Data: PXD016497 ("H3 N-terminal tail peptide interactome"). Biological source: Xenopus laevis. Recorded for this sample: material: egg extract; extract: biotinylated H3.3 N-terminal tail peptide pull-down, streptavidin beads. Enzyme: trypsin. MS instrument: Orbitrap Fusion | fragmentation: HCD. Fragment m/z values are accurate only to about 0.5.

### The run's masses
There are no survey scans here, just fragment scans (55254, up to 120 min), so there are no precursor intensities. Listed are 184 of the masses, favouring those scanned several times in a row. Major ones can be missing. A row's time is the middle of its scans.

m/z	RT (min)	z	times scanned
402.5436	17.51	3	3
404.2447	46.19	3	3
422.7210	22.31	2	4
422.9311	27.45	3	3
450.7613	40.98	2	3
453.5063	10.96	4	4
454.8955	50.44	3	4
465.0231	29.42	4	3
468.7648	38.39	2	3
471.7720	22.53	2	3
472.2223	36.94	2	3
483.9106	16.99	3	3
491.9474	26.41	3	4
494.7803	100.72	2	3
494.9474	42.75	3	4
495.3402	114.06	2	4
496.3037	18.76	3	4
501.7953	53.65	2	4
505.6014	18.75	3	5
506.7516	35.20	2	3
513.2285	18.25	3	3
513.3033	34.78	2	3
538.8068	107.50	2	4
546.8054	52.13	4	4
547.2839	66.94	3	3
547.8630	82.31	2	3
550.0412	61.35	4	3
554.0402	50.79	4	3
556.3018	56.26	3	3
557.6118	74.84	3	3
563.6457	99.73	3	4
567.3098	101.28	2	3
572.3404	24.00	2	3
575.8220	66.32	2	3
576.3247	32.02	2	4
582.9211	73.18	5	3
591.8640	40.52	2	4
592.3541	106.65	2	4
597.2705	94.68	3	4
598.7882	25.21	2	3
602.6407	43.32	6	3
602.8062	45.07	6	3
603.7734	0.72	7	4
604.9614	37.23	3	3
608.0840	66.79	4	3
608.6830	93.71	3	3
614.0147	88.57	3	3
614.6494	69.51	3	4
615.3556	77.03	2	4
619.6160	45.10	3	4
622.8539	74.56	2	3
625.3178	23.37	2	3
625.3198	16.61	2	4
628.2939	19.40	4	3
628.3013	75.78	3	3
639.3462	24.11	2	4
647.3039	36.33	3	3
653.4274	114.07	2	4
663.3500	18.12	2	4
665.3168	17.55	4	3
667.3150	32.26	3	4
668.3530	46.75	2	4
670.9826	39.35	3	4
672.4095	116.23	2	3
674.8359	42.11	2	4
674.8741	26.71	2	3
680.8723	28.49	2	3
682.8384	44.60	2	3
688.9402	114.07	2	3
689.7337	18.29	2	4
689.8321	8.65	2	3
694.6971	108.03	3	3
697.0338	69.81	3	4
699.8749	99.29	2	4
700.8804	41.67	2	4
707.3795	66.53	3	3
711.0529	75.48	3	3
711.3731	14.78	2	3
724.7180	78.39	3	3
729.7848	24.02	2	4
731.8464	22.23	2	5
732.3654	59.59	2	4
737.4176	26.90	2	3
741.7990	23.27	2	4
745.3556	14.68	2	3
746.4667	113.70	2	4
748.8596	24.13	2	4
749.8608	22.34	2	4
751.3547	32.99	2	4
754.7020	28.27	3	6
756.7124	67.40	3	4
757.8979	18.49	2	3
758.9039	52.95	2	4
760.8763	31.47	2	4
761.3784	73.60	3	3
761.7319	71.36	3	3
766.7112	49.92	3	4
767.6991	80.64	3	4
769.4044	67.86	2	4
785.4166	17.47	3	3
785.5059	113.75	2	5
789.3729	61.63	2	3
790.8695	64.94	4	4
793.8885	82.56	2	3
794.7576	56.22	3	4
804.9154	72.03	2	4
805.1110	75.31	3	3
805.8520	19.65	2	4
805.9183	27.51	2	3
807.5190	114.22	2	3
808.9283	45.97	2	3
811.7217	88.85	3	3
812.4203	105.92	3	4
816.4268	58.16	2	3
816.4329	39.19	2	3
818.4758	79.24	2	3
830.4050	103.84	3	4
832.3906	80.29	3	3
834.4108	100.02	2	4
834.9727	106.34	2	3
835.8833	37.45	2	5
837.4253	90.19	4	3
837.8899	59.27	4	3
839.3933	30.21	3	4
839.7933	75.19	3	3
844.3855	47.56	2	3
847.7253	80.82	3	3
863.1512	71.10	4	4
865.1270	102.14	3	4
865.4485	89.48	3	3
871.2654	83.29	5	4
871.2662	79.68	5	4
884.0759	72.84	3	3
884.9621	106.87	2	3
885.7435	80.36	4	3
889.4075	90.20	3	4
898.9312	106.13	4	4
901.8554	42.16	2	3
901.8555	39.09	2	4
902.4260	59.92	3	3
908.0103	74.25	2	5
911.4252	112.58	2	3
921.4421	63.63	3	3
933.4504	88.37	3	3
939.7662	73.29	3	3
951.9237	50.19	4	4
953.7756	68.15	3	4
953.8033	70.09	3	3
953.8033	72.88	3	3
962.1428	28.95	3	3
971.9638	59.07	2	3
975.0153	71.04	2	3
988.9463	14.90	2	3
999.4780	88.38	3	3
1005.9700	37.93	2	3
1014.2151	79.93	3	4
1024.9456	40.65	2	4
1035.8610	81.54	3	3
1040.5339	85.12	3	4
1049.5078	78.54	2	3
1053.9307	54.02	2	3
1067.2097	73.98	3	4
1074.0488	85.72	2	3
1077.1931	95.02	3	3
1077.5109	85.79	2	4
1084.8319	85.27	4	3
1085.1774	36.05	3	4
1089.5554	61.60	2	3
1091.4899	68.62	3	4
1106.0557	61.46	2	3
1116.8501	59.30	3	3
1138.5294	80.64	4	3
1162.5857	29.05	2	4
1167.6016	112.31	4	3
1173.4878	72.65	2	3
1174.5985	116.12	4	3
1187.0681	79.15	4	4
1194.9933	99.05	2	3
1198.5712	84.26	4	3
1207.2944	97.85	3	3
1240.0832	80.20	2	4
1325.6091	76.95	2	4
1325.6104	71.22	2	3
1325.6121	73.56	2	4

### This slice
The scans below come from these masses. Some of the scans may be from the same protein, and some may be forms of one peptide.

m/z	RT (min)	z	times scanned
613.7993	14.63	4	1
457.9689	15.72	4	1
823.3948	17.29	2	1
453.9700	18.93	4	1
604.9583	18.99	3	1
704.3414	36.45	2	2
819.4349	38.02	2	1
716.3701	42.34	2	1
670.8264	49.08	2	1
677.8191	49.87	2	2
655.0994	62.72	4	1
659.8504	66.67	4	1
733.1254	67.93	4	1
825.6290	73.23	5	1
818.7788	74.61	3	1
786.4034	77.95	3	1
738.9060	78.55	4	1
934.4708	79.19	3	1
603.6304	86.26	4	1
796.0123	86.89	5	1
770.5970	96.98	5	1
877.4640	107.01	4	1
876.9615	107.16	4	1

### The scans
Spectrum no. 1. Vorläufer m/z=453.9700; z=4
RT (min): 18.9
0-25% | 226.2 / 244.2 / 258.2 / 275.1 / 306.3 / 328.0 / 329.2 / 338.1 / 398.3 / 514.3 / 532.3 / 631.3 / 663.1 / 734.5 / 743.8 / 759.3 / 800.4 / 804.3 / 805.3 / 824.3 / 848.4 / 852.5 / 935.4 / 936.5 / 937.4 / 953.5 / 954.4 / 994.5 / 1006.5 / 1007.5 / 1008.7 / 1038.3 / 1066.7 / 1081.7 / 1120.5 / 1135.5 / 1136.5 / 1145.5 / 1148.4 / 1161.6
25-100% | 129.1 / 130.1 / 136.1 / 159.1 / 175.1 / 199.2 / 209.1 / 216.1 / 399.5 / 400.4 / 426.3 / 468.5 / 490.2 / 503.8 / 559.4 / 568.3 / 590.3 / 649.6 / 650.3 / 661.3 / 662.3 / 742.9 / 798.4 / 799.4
Best match: LSQWYEAHHAGLNMR (99%)
From: Glucose-6-phosphate isomerase (gpi.S, Q6GP33)
Annotated peaks: 661.3 is y6, 798.4 is y7, 136.1 is imm Y, 590.3 is y5, 159.1 is imm W, 650.3 is y11²⁺, 799.4 is y7 13C, 742.9 is y12²⁺, 175.1 is y1, 468.5 is y8²⁺, 662.3 is y6 13C, 399.5 is y7²⁺, 503.8 is y9²⁺, 306.3 is y2, 935.4 is y8, 258.2 is b4²⁺ or y4-H2O²⁺, 936.5 is y8 13C, 1006.5 is y9, 1135.5 is y10, 1136.5 is y10 13C

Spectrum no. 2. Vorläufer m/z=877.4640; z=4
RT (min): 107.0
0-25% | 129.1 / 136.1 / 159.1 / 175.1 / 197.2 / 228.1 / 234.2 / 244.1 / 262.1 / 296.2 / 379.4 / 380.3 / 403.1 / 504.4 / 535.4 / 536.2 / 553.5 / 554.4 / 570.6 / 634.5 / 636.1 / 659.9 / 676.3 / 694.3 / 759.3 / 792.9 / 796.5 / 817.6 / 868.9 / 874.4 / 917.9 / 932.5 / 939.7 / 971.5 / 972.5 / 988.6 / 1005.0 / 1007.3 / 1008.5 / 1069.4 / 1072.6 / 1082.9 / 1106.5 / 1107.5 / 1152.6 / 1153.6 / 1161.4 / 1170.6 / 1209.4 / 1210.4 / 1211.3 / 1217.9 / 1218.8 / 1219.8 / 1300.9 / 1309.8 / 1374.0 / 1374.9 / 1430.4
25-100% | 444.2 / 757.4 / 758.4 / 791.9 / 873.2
Best match: NFDEILRVVDSLQLTAVHNVATPVDWKPGDR via the M+2 peak (90%)
From: Peroxiredoxin-6 (prdx6.S, Q7SYQ4)
Annotated peaks: 758.4 is y6, 444.2 is y4, 1210.4 is y22²⁺ or b22-NH3²⁺, 175.1 is y1, 759.3 is y6 13C, 1072.6 is b29³⁺, 234.2 is a2, 1082.9 is b19²⁺, 1152.6 is y21²⁺ or y10-H2O, 796.5 is y14²⁺, 554.4 is y5-H2O, 1069.4 is y9, 244.1 is b2-H2O, 1218.8 is b22²⁺, 972.5 is y8, 262.1 is b2, 988.6 is y18²⁺, 1170.6 is y10, 159.1 is imm W

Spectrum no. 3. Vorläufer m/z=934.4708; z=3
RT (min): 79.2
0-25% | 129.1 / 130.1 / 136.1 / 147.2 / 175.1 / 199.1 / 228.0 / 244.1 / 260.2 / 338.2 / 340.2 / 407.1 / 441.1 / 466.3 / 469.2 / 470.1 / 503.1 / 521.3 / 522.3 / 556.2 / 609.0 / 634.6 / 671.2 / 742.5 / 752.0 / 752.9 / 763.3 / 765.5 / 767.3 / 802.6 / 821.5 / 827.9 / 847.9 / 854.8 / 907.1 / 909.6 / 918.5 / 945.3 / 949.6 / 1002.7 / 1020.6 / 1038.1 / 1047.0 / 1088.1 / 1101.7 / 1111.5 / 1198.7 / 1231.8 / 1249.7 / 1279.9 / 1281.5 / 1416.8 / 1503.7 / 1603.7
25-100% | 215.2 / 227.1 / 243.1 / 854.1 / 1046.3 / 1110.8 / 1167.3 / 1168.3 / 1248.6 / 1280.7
Best match: IEPELESDATITSHDGSTNGLINFIK (99%)
From: Glucose-6-phosphate isomerase (gpi.S, Q6GP33)
Annotated peaks: 854.1 is y24³⁺, 1167.3 is y22²⁺, 1046.3 is y20²⁺, 1110.8 is y21²⁺, 215.2 is a2, 243.1 is b2, 340.2 is b3, 945.3 is y18²⁺, 1231.8 is y23²⁺, 521.3 is y4, 1101.7 is y21-H2O²⁺, 469.2 is b4, 1002.7 is y19²⁺, 909.6 is y17²⁺, 802.6 is y15²⁺, 821.5 is y23³⁺, 129.1 is y1-H2O, 260.2 is y2, 634.6 is y5, 918.5 is y8, 1603.7 is y15, 407.1 is y3, 147.2 is y1, 441.1 is a4, 522.3 is y4 13C, 752.0 is y14²⁺

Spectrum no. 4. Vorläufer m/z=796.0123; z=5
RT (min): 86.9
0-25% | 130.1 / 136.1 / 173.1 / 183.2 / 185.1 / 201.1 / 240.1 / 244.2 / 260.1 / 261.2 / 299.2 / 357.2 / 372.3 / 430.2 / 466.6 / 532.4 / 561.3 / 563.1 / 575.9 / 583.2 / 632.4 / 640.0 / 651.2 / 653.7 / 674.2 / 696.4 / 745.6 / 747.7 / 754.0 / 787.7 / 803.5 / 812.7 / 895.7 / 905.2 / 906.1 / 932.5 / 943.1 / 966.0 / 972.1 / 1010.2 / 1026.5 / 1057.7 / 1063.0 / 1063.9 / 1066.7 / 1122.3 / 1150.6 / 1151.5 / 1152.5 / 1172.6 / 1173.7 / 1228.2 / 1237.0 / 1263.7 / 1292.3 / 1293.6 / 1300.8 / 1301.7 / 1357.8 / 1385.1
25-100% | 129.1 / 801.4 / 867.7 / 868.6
Best match: KEVIQDVTLHDLDVANARPQGGQDILSMMGQLMKPK (99%)
From: RuvB-like helicase (ruvbl1.L, A0A1L8GPP7)
Annotated peaks: 867.7 is b24³⁺ or y16²⁺, 801.4 is y7, 129.1 is y1-H2O, 803.5 is b14²⁺, 754.0 is b13²⁺, 905.2 is b25³⁺, 640.0 is b11²⁺, 1300.8 is b24²⁺, 244.2 is y2, 932.5 is y8, 696.4 is b6-NH3 or b12²⁺, 943.1 is b26³⁺, 972.1 is b27³⁺, 1293.6 is y24²⁺, 372.3 is y3, 532.4 is y9²⁺, 240.1 is b2-H2O, 1026.5 is b9, 632.4 is y11²⁺, 1122.3 is b20²⁺, 575.9 is y10²⁺, 1263.7 is y11

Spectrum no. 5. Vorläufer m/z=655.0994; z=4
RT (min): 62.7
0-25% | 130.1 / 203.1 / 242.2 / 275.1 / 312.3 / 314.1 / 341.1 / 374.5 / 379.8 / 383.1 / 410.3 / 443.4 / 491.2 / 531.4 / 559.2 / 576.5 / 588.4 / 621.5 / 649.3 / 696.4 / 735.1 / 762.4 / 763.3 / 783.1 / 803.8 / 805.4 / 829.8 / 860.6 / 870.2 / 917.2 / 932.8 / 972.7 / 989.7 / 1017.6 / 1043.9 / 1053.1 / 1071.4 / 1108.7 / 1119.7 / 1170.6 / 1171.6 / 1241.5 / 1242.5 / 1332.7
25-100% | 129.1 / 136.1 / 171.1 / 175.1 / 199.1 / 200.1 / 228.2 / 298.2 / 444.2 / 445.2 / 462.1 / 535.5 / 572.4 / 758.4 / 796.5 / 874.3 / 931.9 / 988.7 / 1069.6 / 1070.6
Best match: VVDSLQLTAVHNVATPVDWKPGDR (99%)
From: Peroxiredoxin-6 (prdx6.S, Q7SYQ4)
Annotated peaks: 171.1 is a2, 444.2 is y4, 535.5 is y9²⁺, 199.1 is b2, 931.9 is y17²⁺, 1069.6 is y9, 988.7 is y18²⁺, 175.1 is y1, 758.4 is y6, 796.5 is y14²⁺, 445.2 is y4 13C, 572.4 is y5, 621.5 is y11²⁺, 531.4 is y14³⁺, 314.1 is b3, 1241.5 is y11, 379.8 is y6²⁺, 1170.6 is y10, 1171.6 is y10 13C

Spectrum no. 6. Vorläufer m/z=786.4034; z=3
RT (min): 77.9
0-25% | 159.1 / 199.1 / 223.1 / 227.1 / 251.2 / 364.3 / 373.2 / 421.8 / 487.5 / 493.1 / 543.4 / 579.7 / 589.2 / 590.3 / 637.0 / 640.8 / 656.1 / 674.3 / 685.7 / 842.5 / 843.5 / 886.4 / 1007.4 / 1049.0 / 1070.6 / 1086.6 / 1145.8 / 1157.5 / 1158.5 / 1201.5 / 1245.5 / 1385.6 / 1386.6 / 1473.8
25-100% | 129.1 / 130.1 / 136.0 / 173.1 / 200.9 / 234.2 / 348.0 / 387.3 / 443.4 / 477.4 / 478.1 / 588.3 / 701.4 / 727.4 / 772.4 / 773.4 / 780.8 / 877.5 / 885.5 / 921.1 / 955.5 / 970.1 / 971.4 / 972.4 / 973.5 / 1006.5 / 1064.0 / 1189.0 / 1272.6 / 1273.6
Best match: RNVSMIALSIDSVEDHLGWSK (99%)
From: Peroxiredoxin-6 (prdx6.S, Q7SYQ4)
Annotated peaks: 772.4 is b7, 136.0 is b2²⁺, 972.4 is b9, 773.4 is b7 13C, 701.4 is b6, 971.4 is y8, 1272.6 is y11, 588.3 is b5, 129.1 is a1 or y1-H2O, 885.5 is b8 or y16²⁺, 477.4 is y4, 234.2 is y2, 973.5 is b9 13C, 443.4 is b8²⁺, 955.5 is b9-NH3, 727.4 is y6, 1157.5 is y10, 1070.6 is y9, 1386.6 is b13, 842.5 is y7, 543.4 is b10²⁺, 1158.5 is y10 13C, 637.0 is y11²⁺, 579.7 is y10²⁺, 589.2 is b5 13C, 1385.6 is y12, 590.3 is y5, 159.1 is imm W, 421.8 is y7²⁺, 364.3 is y6²⁺

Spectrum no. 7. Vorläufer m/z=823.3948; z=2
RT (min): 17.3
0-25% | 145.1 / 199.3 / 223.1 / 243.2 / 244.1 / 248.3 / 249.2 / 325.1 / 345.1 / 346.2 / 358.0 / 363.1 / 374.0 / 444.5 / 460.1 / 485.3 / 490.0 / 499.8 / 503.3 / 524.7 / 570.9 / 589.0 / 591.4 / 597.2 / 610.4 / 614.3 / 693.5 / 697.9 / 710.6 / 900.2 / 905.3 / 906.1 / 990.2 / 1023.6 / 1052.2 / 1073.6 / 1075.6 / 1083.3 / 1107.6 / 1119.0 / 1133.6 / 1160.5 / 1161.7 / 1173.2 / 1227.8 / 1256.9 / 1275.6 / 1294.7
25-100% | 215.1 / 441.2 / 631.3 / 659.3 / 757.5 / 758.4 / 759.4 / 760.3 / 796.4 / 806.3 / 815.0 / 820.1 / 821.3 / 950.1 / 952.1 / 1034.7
Best match: LEENSWQQNTAPTK (99%)
From: Disks large-associated protein 5 isoform X1 (dlgap5.S, A0A8J0TQ27)
Annotated peaks: 759.4 is y7 or b6, 215.1 is a2, 631.3 is y6, 345.1 is y3, 243.2 is b2, 614.3 is y6-NH3, 1073.6 is y9, 444.5 is y8²⁺, 248.3 is y2, 1160.5 is y10

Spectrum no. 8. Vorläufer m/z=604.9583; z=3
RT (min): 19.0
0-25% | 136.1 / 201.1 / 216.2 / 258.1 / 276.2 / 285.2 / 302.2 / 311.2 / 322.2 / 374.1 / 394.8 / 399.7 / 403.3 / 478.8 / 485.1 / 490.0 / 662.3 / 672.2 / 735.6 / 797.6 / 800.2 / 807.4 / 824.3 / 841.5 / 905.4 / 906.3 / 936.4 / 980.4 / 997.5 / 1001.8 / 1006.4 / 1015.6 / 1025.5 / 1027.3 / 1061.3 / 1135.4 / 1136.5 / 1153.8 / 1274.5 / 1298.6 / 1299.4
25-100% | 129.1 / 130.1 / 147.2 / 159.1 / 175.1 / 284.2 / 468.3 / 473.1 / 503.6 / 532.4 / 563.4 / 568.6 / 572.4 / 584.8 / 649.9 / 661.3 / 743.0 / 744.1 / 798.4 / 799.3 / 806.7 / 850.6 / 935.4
The same neutral mass as scan 1, at another charge and at about the same time. The peaks in common include that scan's y7, y7²⁺, y8, y8²⁺, y9, y10, y11²⁺ and y12²⁺.
Best match: LSQWYEAHHAGLNMR (99%)
From: Glucose-6-phosphate isomerase (gpi.S, Q6GP33)
Annotated peaks: 798.4 is y7, 743.0 is y12²⁺, 649.9 is y11²⁺, 661.3 is y6, 850.6 is y14²⁺, 468.3 is y8²⁺, 568.6 is y10²⁺, 935.4 is y8, 503.6 is y9²⁺ or b13³⁺, 159.1 is imm W, 175.1 is y1, 799.3 is y7 13C, 806.7 is y13²⁺, 136.1 is imm Y, 399.7 is y7²⁺, 201.1 is b2, 662.3 is y6 13C, 258.1 is b4²⁺ or y4-H2O²⁺, 841.5 is y14-H2O²⁺, 1006.4 is y9, 1135.4 is y10, 311.2 is b3-H2O, 936.4 is y8 13C, 1298.6 is y11, 1136.5 is y10 13C, 1015.6 is b8, 1299.4 is y11 13C

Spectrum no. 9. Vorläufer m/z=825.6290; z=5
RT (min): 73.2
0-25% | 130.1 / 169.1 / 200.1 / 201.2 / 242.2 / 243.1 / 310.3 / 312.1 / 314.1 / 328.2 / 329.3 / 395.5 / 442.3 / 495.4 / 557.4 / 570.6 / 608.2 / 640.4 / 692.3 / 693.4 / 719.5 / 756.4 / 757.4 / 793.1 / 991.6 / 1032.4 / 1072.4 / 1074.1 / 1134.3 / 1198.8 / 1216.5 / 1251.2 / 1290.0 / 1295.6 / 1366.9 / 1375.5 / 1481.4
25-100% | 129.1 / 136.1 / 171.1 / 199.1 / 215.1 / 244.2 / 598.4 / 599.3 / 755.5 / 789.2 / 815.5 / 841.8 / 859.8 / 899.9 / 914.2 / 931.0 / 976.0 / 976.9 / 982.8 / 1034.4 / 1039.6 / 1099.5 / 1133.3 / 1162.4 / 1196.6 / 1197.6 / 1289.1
Against scan 5, the neutral mass is about 1506.74 Da heavier. Shared peaks include scan 5's b2 and b3. Shifted by that mass, divided by the ion's charge: that scan's y6²⁺ to 1133.3 (y20²⁺ here), y9²⁺ to 1289.1 (y23²⁺ here).
Best match: VVDSLQLTAVHNVATPVDWKPGDRVMVPPNVPEEEASK (90%)
From: Peroxiredoxin-6 (prdx6.S, Q7SYQ4)
Annotated peaks: 171.1 is a2, 976.0 is y18²⁺, 129.1 is y1-H2O, 789.2 is y7, 199.1 is b2, 1099.5 is y10, 755.5 is b7, 1133.3 is y20²⁺, 1289.1 is y23²⁺, 1196.6 is y11, 859.8 is y23³⁺, 756.4 is b7 13C, 692.3 is y6, 314.1 is b3, 1295.6 is y12, 1481.4 is y27²⁺

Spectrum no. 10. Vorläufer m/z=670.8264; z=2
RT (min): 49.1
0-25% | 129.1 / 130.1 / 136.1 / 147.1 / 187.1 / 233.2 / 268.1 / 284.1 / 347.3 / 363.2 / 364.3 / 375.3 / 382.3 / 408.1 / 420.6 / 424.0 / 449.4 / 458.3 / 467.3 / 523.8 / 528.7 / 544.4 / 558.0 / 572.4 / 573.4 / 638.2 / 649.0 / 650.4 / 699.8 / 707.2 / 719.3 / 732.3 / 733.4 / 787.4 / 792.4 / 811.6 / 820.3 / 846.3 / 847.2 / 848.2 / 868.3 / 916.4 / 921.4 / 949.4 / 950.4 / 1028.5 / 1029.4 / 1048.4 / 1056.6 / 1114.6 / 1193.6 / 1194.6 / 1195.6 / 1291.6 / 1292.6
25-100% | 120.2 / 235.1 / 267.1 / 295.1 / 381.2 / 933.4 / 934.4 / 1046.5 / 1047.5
Best match: FFLSNGMYPHK (99%)
From: 60S ribosomal protein L6 (rpl6.L, A0A1L8I1W4)
Annotated peaks: 267.1 is a2, 381.2 is y3, 295.1 is b2, 933.4 is y8, 1046.5 is y9, 1047.5 is y9 13C, 934.4 is y8 13C, 846.3 is y7, 129.1 is y1-H2O, 732.3 is y6, 284.1 is y2, 147.1 is y1, 382.3 is y3 13C, 544.4 is y4, 363.2 is y3-H2O, 916.4 is y8-NH3, 1029.4 is y9-NH3 or a9, 847.2 is y7 13C, 733.4 is y6 13C, 1193.6 is y10, 523.8 is y9²⁺, 136.1 is imm Y, 1028.5 is y9-H2O, 408.1 is b3

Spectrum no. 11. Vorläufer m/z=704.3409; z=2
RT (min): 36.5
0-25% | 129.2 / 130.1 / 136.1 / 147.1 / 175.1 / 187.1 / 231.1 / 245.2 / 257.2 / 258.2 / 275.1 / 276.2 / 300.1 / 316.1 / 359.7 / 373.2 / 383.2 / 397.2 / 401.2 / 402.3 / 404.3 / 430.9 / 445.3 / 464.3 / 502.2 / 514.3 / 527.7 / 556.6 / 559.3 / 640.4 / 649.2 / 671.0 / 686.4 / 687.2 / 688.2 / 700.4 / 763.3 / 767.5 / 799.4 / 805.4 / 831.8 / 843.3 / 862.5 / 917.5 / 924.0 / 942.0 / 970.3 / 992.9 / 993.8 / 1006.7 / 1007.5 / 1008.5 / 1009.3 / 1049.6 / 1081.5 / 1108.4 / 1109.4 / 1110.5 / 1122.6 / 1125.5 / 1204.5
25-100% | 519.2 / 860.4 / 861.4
Best match: ADLTFPNANTSEK (99%)
From: PAN2-PAN3 deadenylation complex catalytic subunit PAN2 (PAN2, A0A974DIV0)
Annotated peaks: 860.4 is y8, 861.4 is y8 13C, 129.2 is y1-H2O, 373.2 is a4, 430.9 is y8²⁺, 383.2 is b4-H2O, 401.2 is b4, 1108.4 is y10, 187.1 is b2, 1007.5 is y9, 147.1 is y1, 649.2 is y6, 464.3 is y4, 843.3 is y8-NH3, 1109.4 is y10 13C, 763.3 is y7, 300.1 is b3, 1204.5 is y11-NH3

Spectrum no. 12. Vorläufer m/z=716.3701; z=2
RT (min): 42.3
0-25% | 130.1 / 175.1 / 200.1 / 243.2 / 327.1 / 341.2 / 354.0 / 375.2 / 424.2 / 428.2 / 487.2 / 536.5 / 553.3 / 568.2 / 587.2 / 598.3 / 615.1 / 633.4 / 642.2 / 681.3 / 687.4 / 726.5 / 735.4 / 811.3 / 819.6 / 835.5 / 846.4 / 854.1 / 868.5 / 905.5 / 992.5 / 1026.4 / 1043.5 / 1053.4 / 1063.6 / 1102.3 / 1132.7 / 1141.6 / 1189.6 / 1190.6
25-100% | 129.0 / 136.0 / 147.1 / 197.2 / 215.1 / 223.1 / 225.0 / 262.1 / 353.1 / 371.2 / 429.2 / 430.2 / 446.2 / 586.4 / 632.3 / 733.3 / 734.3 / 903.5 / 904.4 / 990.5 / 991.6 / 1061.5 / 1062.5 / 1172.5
Best match: ELQASGLTGEALDK (99%)
From: Glucose-6-phosphate isomerase (gpi.S, Q6GP33)
Annotated peaks: 990.5 is y10, 1061.5 is y11, 353.1 is b3-H2O, 215.1 is a2, 903.5 is y9, 733.3 is y7, 129.0 is y1-H2O, 1062.5 is y11 13C, 586.4 is b6, 632.3 is y6, 429.2 is y4-NH3, 991.6 is y10 13C, 147.1 is y1, 371.2 is b3, 446.2 is y4, 734.3 is y7 13C, 262.1 is y2, 225.0 is b2-H2O, 904.4 is y9 13C, 243.2 is b2, 375.2 is y3, 354.0 is b3-H2O 13C, 587.2 is b6 13C, 568.2 is b6-H2O, 1043.5 is y11-H2O, 681.3 is b7-H2O, 633.4 is y6 13C, 1189.6 is y12, 846.4 is y8, 1190.6 is y12 13C

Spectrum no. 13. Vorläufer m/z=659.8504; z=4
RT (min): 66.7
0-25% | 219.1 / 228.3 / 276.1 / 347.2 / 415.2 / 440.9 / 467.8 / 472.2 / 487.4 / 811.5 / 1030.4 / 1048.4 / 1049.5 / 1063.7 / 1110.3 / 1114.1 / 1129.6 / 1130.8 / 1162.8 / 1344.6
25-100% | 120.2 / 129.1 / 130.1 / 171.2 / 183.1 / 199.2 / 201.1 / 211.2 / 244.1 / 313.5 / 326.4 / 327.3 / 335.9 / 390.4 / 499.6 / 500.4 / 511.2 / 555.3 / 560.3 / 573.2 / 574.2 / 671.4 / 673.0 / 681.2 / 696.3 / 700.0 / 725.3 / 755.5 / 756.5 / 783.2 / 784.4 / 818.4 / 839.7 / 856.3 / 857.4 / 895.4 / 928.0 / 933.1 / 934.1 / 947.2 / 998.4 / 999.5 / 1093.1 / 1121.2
Best match: NRSNTPIPLDGKDVMPEVNAVLEK (90%)
From: Glucose-6-phosphate isomerase (gpi.S, Q6GP33)
Annotated peaks: 783.2 is b7, 573.2 is b5, 129.1 is y1-H2O, 998.4 is y9, 933.1 is b17²⁺, 784.4 is b7 13C, 999.5 is y9 13C, 555.3 is b5-H2O or b10²⁺, 696.3 is b13-NH3²⁺ or b13-H2O²⁺, 335.9 is b6²⁺, 276.1 is y2, 440.9 is b8²⁺, 1129.6 is y10, 472.2 is b4, 1030.4 is b19-H2O²⁺

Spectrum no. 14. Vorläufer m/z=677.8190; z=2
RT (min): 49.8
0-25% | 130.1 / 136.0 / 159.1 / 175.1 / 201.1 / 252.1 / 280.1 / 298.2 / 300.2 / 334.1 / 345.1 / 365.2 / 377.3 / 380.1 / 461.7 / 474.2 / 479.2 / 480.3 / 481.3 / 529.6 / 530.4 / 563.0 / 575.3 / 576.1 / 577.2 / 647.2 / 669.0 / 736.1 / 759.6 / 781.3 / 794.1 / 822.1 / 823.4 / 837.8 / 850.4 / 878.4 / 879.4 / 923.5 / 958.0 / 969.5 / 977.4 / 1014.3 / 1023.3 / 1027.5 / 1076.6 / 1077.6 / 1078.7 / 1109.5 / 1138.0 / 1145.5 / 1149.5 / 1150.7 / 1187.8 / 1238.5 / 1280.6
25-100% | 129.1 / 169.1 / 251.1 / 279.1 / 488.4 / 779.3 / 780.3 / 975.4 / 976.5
Best match: DYTPVCTTELGR (99%)
From: Peroxiredoxin-6 (prdx6.S, Q7SYQ4)
Annotated peaks: 975.4 is y9, 251.1 is a2, 976.5 is y9 13C, 779.3 is y7, 488.4 is y9²⁺, 780.3 is b7, 279.1 is b2, 878.4 is y8, 175.1 is y1, 136.0 is imm Y, 669.0 is precursor-H2O²⁺, 575.3 is y5, 879.4 is y8 13C, 781.3 is b7 13C, 380.1 is b3, 474.2 is y4, 1076.6 is y10, 345.1 is y3, 1077.6 is y10 13C

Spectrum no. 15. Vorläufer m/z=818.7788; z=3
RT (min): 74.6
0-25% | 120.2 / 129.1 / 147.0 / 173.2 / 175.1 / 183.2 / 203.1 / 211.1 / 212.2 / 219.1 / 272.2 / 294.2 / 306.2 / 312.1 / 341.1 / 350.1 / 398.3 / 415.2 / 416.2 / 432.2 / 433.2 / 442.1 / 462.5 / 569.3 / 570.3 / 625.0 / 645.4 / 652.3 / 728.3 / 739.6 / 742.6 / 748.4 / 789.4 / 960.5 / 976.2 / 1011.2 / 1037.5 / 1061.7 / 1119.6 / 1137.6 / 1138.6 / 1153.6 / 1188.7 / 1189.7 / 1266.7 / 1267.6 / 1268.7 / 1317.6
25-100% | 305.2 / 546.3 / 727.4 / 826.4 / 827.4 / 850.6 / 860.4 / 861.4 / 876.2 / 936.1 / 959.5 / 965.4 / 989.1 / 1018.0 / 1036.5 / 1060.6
Best match: VALRGDDVPLTEQTVSQVLQSAK (99%)
From: Coatomer subunit zeta (Copz1, Q801P3)
Annotated peaks: 826.4 is b8, 860.4 is y8, 827.4 is b8 13C, 727.4 is b7, 1036.5 is b10, 861.4 is y8 13C, 1060.6 is y10, 959.5 is y9, 305.2 is y3, 546.3 is y5, 1037.5 is b10 13C, 645.4 is y6, 1061.7 is y10 13C, 960.5 is y9 13C, 728.3 is b7 13C, 129.1 is y1-H2O, 1266.7 is b12, 433.2 is y4, 748.4 is b14²⁺, 739.6 is b14-H2O²⁺, 1267.6 is b12 13C, 416.2 is y4-NH3, 1188.7 is y11, 147.0 is y1, 1137.6 is b11, 415.2 is y4-H2O, 1189.7 is y11 13C, 625.0 is b12-H2O²⁺, 569.3 is b11²⁺, 1317.6 is y12

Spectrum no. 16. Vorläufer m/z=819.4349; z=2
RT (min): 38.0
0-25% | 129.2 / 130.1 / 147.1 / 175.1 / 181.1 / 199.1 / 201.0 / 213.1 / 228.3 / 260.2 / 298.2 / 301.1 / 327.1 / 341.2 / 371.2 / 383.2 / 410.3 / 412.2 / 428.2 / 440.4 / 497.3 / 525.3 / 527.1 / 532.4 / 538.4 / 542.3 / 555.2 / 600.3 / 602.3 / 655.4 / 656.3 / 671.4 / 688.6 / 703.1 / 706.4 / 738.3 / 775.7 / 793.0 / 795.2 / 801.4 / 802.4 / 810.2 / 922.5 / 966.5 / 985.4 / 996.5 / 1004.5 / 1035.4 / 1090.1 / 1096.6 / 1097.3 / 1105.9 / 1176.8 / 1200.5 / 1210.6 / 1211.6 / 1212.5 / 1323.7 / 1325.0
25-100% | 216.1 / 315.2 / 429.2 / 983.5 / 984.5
Best match: SQVLNIPTNAGNPNAK (99%)
From: C3H1-type domain-containing protein (XELAEV_18045148mg, A0A974C054)
Annotated peaks: 983.5 is y10, 984.5 is y10 13C, 216.1 is b2, 315.2 is b3, 429.2 is y4, 655.4 is b6, 525.3 is y5-H2O or b5-NH3, 1096.6 is y11, 966.5 is y10-NH3, 129.2 is y1-H2O, 412.2 is y4-NH3, 542.3 is b5, 428.2 is b4, 656.3 is b6 13C, 1323.7 is y13, 298.2 is b3-NH3, 1210.6 is y12, 199.1 is b2-NH3, 410.3 is b4-H2O, 671.4 is y7, 147.1 is y1, 1211.6 is y12 13C, 600.3 is y6

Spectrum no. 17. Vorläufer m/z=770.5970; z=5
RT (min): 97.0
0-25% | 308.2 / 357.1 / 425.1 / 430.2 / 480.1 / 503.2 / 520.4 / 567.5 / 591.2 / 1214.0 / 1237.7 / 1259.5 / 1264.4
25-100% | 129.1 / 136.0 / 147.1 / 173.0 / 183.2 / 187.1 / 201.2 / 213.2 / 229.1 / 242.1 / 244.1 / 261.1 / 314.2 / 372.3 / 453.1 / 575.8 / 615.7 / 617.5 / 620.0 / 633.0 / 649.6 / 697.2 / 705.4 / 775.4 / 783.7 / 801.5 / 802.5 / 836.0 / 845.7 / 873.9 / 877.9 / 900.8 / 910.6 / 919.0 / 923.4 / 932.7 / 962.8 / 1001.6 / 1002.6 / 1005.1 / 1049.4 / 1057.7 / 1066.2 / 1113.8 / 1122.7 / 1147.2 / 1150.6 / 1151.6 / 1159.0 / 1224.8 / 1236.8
Best match: EVIQDVTLHDLDVANARPQGGQDILSMMGQLMKPK via the M+1 peak (90%)
From: RuvB-like helicase (ruvbl1.L, A0A1L8GPP7)
Annotated peaks: 201.2 is a2, 129.1 is y1-H2O, 575.8 is b10²⁺ or y10²⁺, 244.1 is y2, 1150.6 is y10 or b10, 229.1 is b2, 801.5 is y7, 147.1 is y1, 1236.8 is b23²⁺, 372.3 is y3, 314.2 is a3, 503.2 is y4

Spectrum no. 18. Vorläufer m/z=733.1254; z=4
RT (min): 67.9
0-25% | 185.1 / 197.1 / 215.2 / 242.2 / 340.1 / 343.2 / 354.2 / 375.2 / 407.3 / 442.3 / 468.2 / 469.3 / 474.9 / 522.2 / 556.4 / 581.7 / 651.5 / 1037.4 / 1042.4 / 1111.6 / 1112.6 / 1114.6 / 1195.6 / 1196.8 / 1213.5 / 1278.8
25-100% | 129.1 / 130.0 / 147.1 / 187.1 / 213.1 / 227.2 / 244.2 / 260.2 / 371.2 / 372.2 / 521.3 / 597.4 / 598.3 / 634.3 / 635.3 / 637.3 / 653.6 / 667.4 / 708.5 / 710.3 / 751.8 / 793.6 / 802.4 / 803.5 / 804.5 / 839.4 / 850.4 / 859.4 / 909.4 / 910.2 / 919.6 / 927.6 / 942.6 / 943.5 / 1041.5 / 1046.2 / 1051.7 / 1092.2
Compared with scan 3, this peptide measures about 128.08 Da heavier. Recurring here: that scan's y1, y2, y3, y4, y5, y14²⁺, y15²⁺ and y20²⁺. Shifted by that mass: that scan's b2 to 371.2 (b3 here), b3 to 468.2 (b4 here), b4 to 597.4 (b5 here).
Best match: KIEPELESDATITSHDGSTNGLINFIK (99%)
From: Glucose-6-phosphate isomerase (gpi.S, Q6GP33)
Annotated peaks: 634.3 is y5, 371.2 is b3, 521.3 is y4, 129.1 is y1-H2O, 859.4 is y16²⁺, 597.4 is b5, 804.5 is y7, 710.3 is b6, 802.4 is y15²⁺, 260.2 is y2, 751.8 is y14²⁺, 839.4 is b7, 708.5 is y13²⁺, 147.1 is y1, 1046.2 is y20²⁺, 1041.5 is b9, 1092.2 is b21²⁺, 909.4 is y17²⁺ or b8-NH3, 635.3 is y5 13C, 1042.4 is b9 13C, 354.2 is b3-NH3, 343.2 is a3, 1195.6 is b11-H2O, 1112.6 is b10, 407.3 is y3, 522.2 is y4 13C, 242.2 is b2, 1213.5 is b11, 468.2 is b4

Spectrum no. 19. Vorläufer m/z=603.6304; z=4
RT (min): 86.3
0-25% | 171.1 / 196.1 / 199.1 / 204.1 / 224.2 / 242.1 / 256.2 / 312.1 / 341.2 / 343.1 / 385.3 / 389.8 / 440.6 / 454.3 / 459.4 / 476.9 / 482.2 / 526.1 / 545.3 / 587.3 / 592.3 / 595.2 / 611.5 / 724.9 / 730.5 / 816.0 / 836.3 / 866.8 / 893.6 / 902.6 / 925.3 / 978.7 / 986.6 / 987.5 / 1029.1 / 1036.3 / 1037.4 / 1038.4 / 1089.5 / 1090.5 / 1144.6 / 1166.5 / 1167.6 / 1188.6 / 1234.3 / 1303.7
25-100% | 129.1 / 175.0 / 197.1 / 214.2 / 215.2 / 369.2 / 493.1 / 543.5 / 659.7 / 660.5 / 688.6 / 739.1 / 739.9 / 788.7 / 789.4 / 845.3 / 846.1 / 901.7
Best match: QLPTGLLLVTGPLAINRIPLRR (99%)
From: a variant or close relative of 60S ribosomal protein L6 (rpl6.L, A0A1L8I1W4)
Annotated peaks: 739.1 is y13²⁺, 214.2 is a2, 788.7 is y14²⁺, 845.3 is y15²⁺, 688.6 is y12²⁺, 175.0 is y1, 493.1 is y13³⁺, 901.7 is y16²⁺, 242.1 is b2, 440.6 is y11³⁺, 611.5 is y10²⁺, 836.3 is b8 or y15-H2O²⁺, 1037.4 is y19²⁺ or y8, 986.6 is y18²⁺, 526.1 is y14³⁺, 592.3 is b6-H2O, 224.2 is b2-H2O, 1303.7 is b13

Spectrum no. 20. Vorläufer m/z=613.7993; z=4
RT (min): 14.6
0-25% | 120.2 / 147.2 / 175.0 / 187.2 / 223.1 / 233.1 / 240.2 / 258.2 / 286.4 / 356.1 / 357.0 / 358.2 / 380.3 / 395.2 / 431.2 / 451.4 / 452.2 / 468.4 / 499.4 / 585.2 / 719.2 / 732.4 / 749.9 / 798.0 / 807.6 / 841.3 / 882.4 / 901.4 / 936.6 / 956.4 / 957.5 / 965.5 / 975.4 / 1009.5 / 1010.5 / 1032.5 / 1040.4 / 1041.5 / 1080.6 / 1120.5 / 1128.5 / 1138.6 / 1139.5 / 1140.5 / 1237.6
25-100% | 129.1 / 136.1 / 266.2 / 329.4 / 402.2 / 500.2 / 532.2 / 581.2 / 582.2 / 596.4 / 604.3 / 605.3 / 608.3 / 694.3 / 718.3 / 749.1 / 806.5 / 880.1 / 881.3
Best match: HQEGEIFDTEKEKYSVTQQR (99%)
From: a variant or close relative of 60S ribosomal protein L6 (rpl6.L, A0A1L8I1W4)
Annotated peaks: 581.2 is b5, 532.2 is y4, 806.5 is y13²⁺, 694.3 is b6, 880.1 is y14²⁺, 718.3 is y6, 608.3 is b15³⁺, 136.1 is imm Y, 582.2 is b5 13C, 266.2 is b2, 749.1 is y12²⁺, 431.2 is y3, 719.2 is y6 13C, 585.2 is b10-NH3²⁺ or b10-H2O²⁺, 452.2 is b4, 175.0 is y1, 395.2 is b3, 1138.6 is y9, 1009.5 is y8, 956.4 is b8, 841.3 is b7, 936.6 is y15²⁺, 1040.4 is b9-NH3, 1010.5 is y8 13C, 1120.5 is y9-H2O

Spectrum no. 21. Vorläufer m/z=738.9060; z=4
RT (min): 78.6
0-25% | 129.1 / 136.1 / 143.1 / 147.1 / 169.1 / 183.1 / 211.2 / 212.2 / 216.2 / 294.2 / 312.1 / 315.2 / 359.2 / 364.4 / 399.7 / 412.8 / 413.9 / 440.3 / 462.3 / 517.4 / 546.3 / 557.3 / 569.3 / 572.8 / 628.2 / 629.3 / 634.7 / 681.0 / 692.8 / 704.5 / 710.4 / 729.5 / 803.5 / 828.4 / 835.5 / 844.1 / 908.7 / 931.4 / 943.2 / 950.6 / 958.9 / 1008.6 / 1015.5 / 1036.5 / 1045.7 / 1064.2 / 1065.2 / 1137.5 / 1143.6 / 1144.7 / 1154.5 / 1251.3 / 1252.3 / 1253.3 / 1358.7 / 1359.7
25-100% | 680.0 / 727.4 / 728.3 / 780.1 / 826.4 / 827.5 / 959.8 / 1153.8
Relative to scan 15, this peptide measures about 498.28 Da heavier. Recurring here: that scan's b7, b8, b10, b11, b11²⁺ and y1. Shifted by that mass: scan 15's y3 to 803.5 (y7 here), y4 to 931.4 (y8 here), y6 to 1143.6 (y10 here), y8 to 1358.7 (y12 here).
Best match: VALRGDDVPLTEQTVSQVLQSAKEQIK (99%)
From: Coatomer subunit zeta (Copz1, Q801P3)
Annotated peaks: 826.4 is b8, 727.4 is b7, 827.5 is b8 13C, 680.0 is y12²⁺, 780.1 is y14²⁺, 728.3 is b7 13C, 803.5 is y7, 710.4 is b7-NH3, 844.1 is y15²⁺, 958.9 is y17²⁺, 1008.6 is a10, 1036.5 is b10, 908.7 is y16²⁺, 129.1 is y1-H2O, 462.3 is b9²⁺, 1015.5 is y18²⁺, 1064.2 is y19²⁺, 931.4 is y8, 1143.6 is y10, 143.1 is a2, 440.3 is b4, 569.3 is b11²⁺, 517.4 is y4, 147.1 is y1, 1144.7 is y10 13C, 1358.7 is y12, 364.4 is b7²⁺, 1137.5 is b11, 628.2 is y5-NH3

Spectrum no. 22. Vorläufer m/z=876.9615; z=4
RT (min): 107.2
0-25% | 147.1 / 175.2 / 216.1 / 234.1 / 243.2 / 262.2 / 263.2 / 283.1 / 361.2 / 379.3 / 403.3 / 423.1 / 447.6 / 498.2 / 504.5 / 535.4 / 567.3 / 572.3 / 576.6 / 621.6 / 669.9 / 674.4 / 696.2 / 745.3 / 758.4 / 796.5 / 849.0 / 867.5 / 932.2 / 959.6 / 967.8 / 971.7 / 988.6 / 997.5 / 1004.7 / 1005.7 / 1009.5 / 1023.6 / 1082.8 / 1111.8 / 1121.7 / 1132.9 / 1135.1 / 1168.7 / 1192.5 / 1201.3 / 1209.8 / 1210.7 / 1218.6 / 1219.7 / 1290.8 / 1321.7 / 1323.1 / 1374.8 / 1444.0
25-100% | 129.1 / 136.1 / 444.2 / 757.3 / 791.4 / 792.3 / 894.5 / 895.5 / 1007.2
Relative to scan 5, the neutral mass is about 887.45 Da heavier. Recurring here: scan 5's y1, y4, y5, y14²⁺, y17²⁺ and y18²⁺.
Best match: NFDEILRVVDSLQLTAVHNVATPVDWKPGDR (90%)
From: Peroxiredoxin-6 (prdx6.S, Q7SYQ4)
Annotated peaks: 444.2 is y4, 1218.6 is b22²⁺, 988.6 is y18²⁺, 932.2 is y17²⁺, 262.2 is b2, 1132.9 is b20²⁺, 234.1 is a2, 175.2 is y1, 796.5 is y14²⁺, 572.3 is y5, 1444.0 is y26²⁺

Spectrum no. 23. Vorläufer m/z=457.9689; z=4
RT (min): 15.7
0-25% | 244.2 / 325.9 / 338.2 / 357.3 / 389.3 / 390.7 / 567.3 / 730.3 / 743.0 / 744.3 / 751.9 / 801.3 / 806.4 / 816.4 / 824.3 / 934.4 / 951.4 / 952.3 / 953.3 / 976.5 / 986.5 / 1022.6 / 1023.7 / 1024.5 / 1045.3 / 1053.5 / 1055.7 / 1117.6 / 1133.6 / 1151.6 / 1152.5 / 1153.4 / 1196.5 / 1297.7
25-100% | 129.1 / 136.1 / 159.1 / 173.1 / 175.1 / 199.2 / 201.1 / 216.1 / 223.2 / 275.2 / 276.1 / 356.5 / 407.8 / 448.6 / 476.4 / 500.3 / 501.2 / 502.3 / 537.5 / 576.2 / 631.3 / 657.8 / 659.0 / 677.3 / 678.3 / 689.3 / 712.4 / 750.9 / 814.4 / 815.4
Best match: LSQWYEAHHGSLNMR (70%); or LSQWYEAHHAGLNM[Oxidation]R (15%)
The fragments do not clearly separate these candidates.
From: Glucose-6-phosphate isomerase (gpi.L, A0A1L8GL32), if the peptide is right
Annotated peaks under the best match: 136.1 is imm Y, 677.3 is y6, 814.4 is y7, 407.8 is y7²⁺, 175.1 is y1, 750.9 is y12²⁺, 173.1 is a2, 159.1 is imm W, 657.8 is y11²⁺, 815.4 is y7 13C, 576.2 is y10²⁺, 201.1 is b2, 476.4 is y8²⁺, 951.4 is y8, 1152.5 is b9, 952.3 is y8 13C, 1151.6 is y10, 934.4 is y8-NH3, 1153.4 is b9 13C, 1022.6 is y9

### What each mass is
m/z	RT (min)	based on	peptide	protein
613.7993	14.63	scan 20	HQEGEIFDTEKEKYSVTQQR	a variant or close relative of rpl6.L
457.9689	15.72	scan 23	LSQWYEAHHGSLNMR (uncertain)	gpi.L, if the peptide is right
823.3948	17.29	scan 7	LEENSWQQNTAPTK	dlgap5.S
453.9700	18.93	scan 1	LSQWYEAHHAGLNMR	gpi.S
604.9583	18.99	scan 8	LSQWYEAHHAGLNMR	gpi.S
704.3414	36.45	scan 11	ADLTFPNANTSEK	PAN2
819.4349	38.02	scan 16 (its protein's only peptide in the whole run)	SQVLNIPTNAGNPNAK	C3H1-type domain-containing protein (A0A974C054) (rests on one peptide)
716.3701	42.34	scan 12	ELQASGLTGEALDK	gpi.S
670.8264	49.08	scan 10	FFLSNGMYPHK	rpl6.L
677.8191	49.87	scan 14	DYTPVCTTELGR	prdx6.S
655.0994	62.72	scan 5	VVDSLQLTAVHNVATPVDWKPGDR	prdx6.S
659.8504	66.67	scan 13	NRSNTPIPLDGKDVMPEVNAVLEK	gpi.S
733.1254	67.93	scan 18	KIEPELESDATITSHDGSTNGLINFIK	gpi.S
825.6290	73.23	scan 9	VVDSLQLTAVHNVATPVDWKPGDRVMVPPNVPEEEASK	prdx6.S
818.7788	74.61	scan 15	VALRGDDVPLTEQTVSQVLQSAK	Copz1
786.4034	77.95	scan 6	RNVSMIALSIDSVEDHLGWSK	prdx6.S
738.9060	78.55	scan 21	VALRGDDVPLTEQTVSQVLQSAKEQIK	Copz1
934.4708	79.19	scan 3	IEPELESDATITSHDGSTNGLINFIK	gpi.S
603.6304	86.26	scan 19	QLPTGLLLVTGPLAINRIPLRR	a variant or close relative of rpl6.L
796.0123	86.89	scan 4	KEVIQDVTLHDLDVANARPQGGQDILSMMGQLMKPK	ruvbl1.L
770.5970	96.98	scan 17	EVIQDVTLHDLDVANARPQGGQDILSMMGQLMKPK via the M+1 peak	ruvbl1.L
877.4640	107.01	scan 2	NFDEILRVVDSLQLTAVHNVATPVDWKPGDR via the M+2 peak	prdx6.S
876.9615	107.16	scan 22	NFDEILRVVDSLQLTAVHNVATPVDWKPGDR	prdx6.S

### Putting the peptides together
- Scans 1, 3, 8, 12, 13 and 18: 5 peptides of Glucose-6-phosphate isomerase (gpi.S, Q6GP33). These scans cover residues 12-26, 104-127, 447-460 and 523-549 of its 553 residues.
- Scans 2, 5, 6, 9, 14 and 22: 5 peptides of Peroxiredoxin-6 (prdx6.S, Q7SYQ4). These scans cover residues 41-52, 63-83 and 155-199 of its 224 residues.
- Scans 4 and 17: 2 peptides of RuvB-like helicase (ruvbl1.L, A0A1L8GPP7). These scans cover residues 232-267 of its 456 residues.
- Scans 10, 19 and 20: 3 peptides of 60S ribosomal protein L6 (rpl6.L, A0A1L8I1W4) or of its close relatives.
- Scans 15 and 21: 2 peptides of Coatomer subunit zeta (Copz1, Q801P3). These scans cover residues 156-182 of its 187 residues.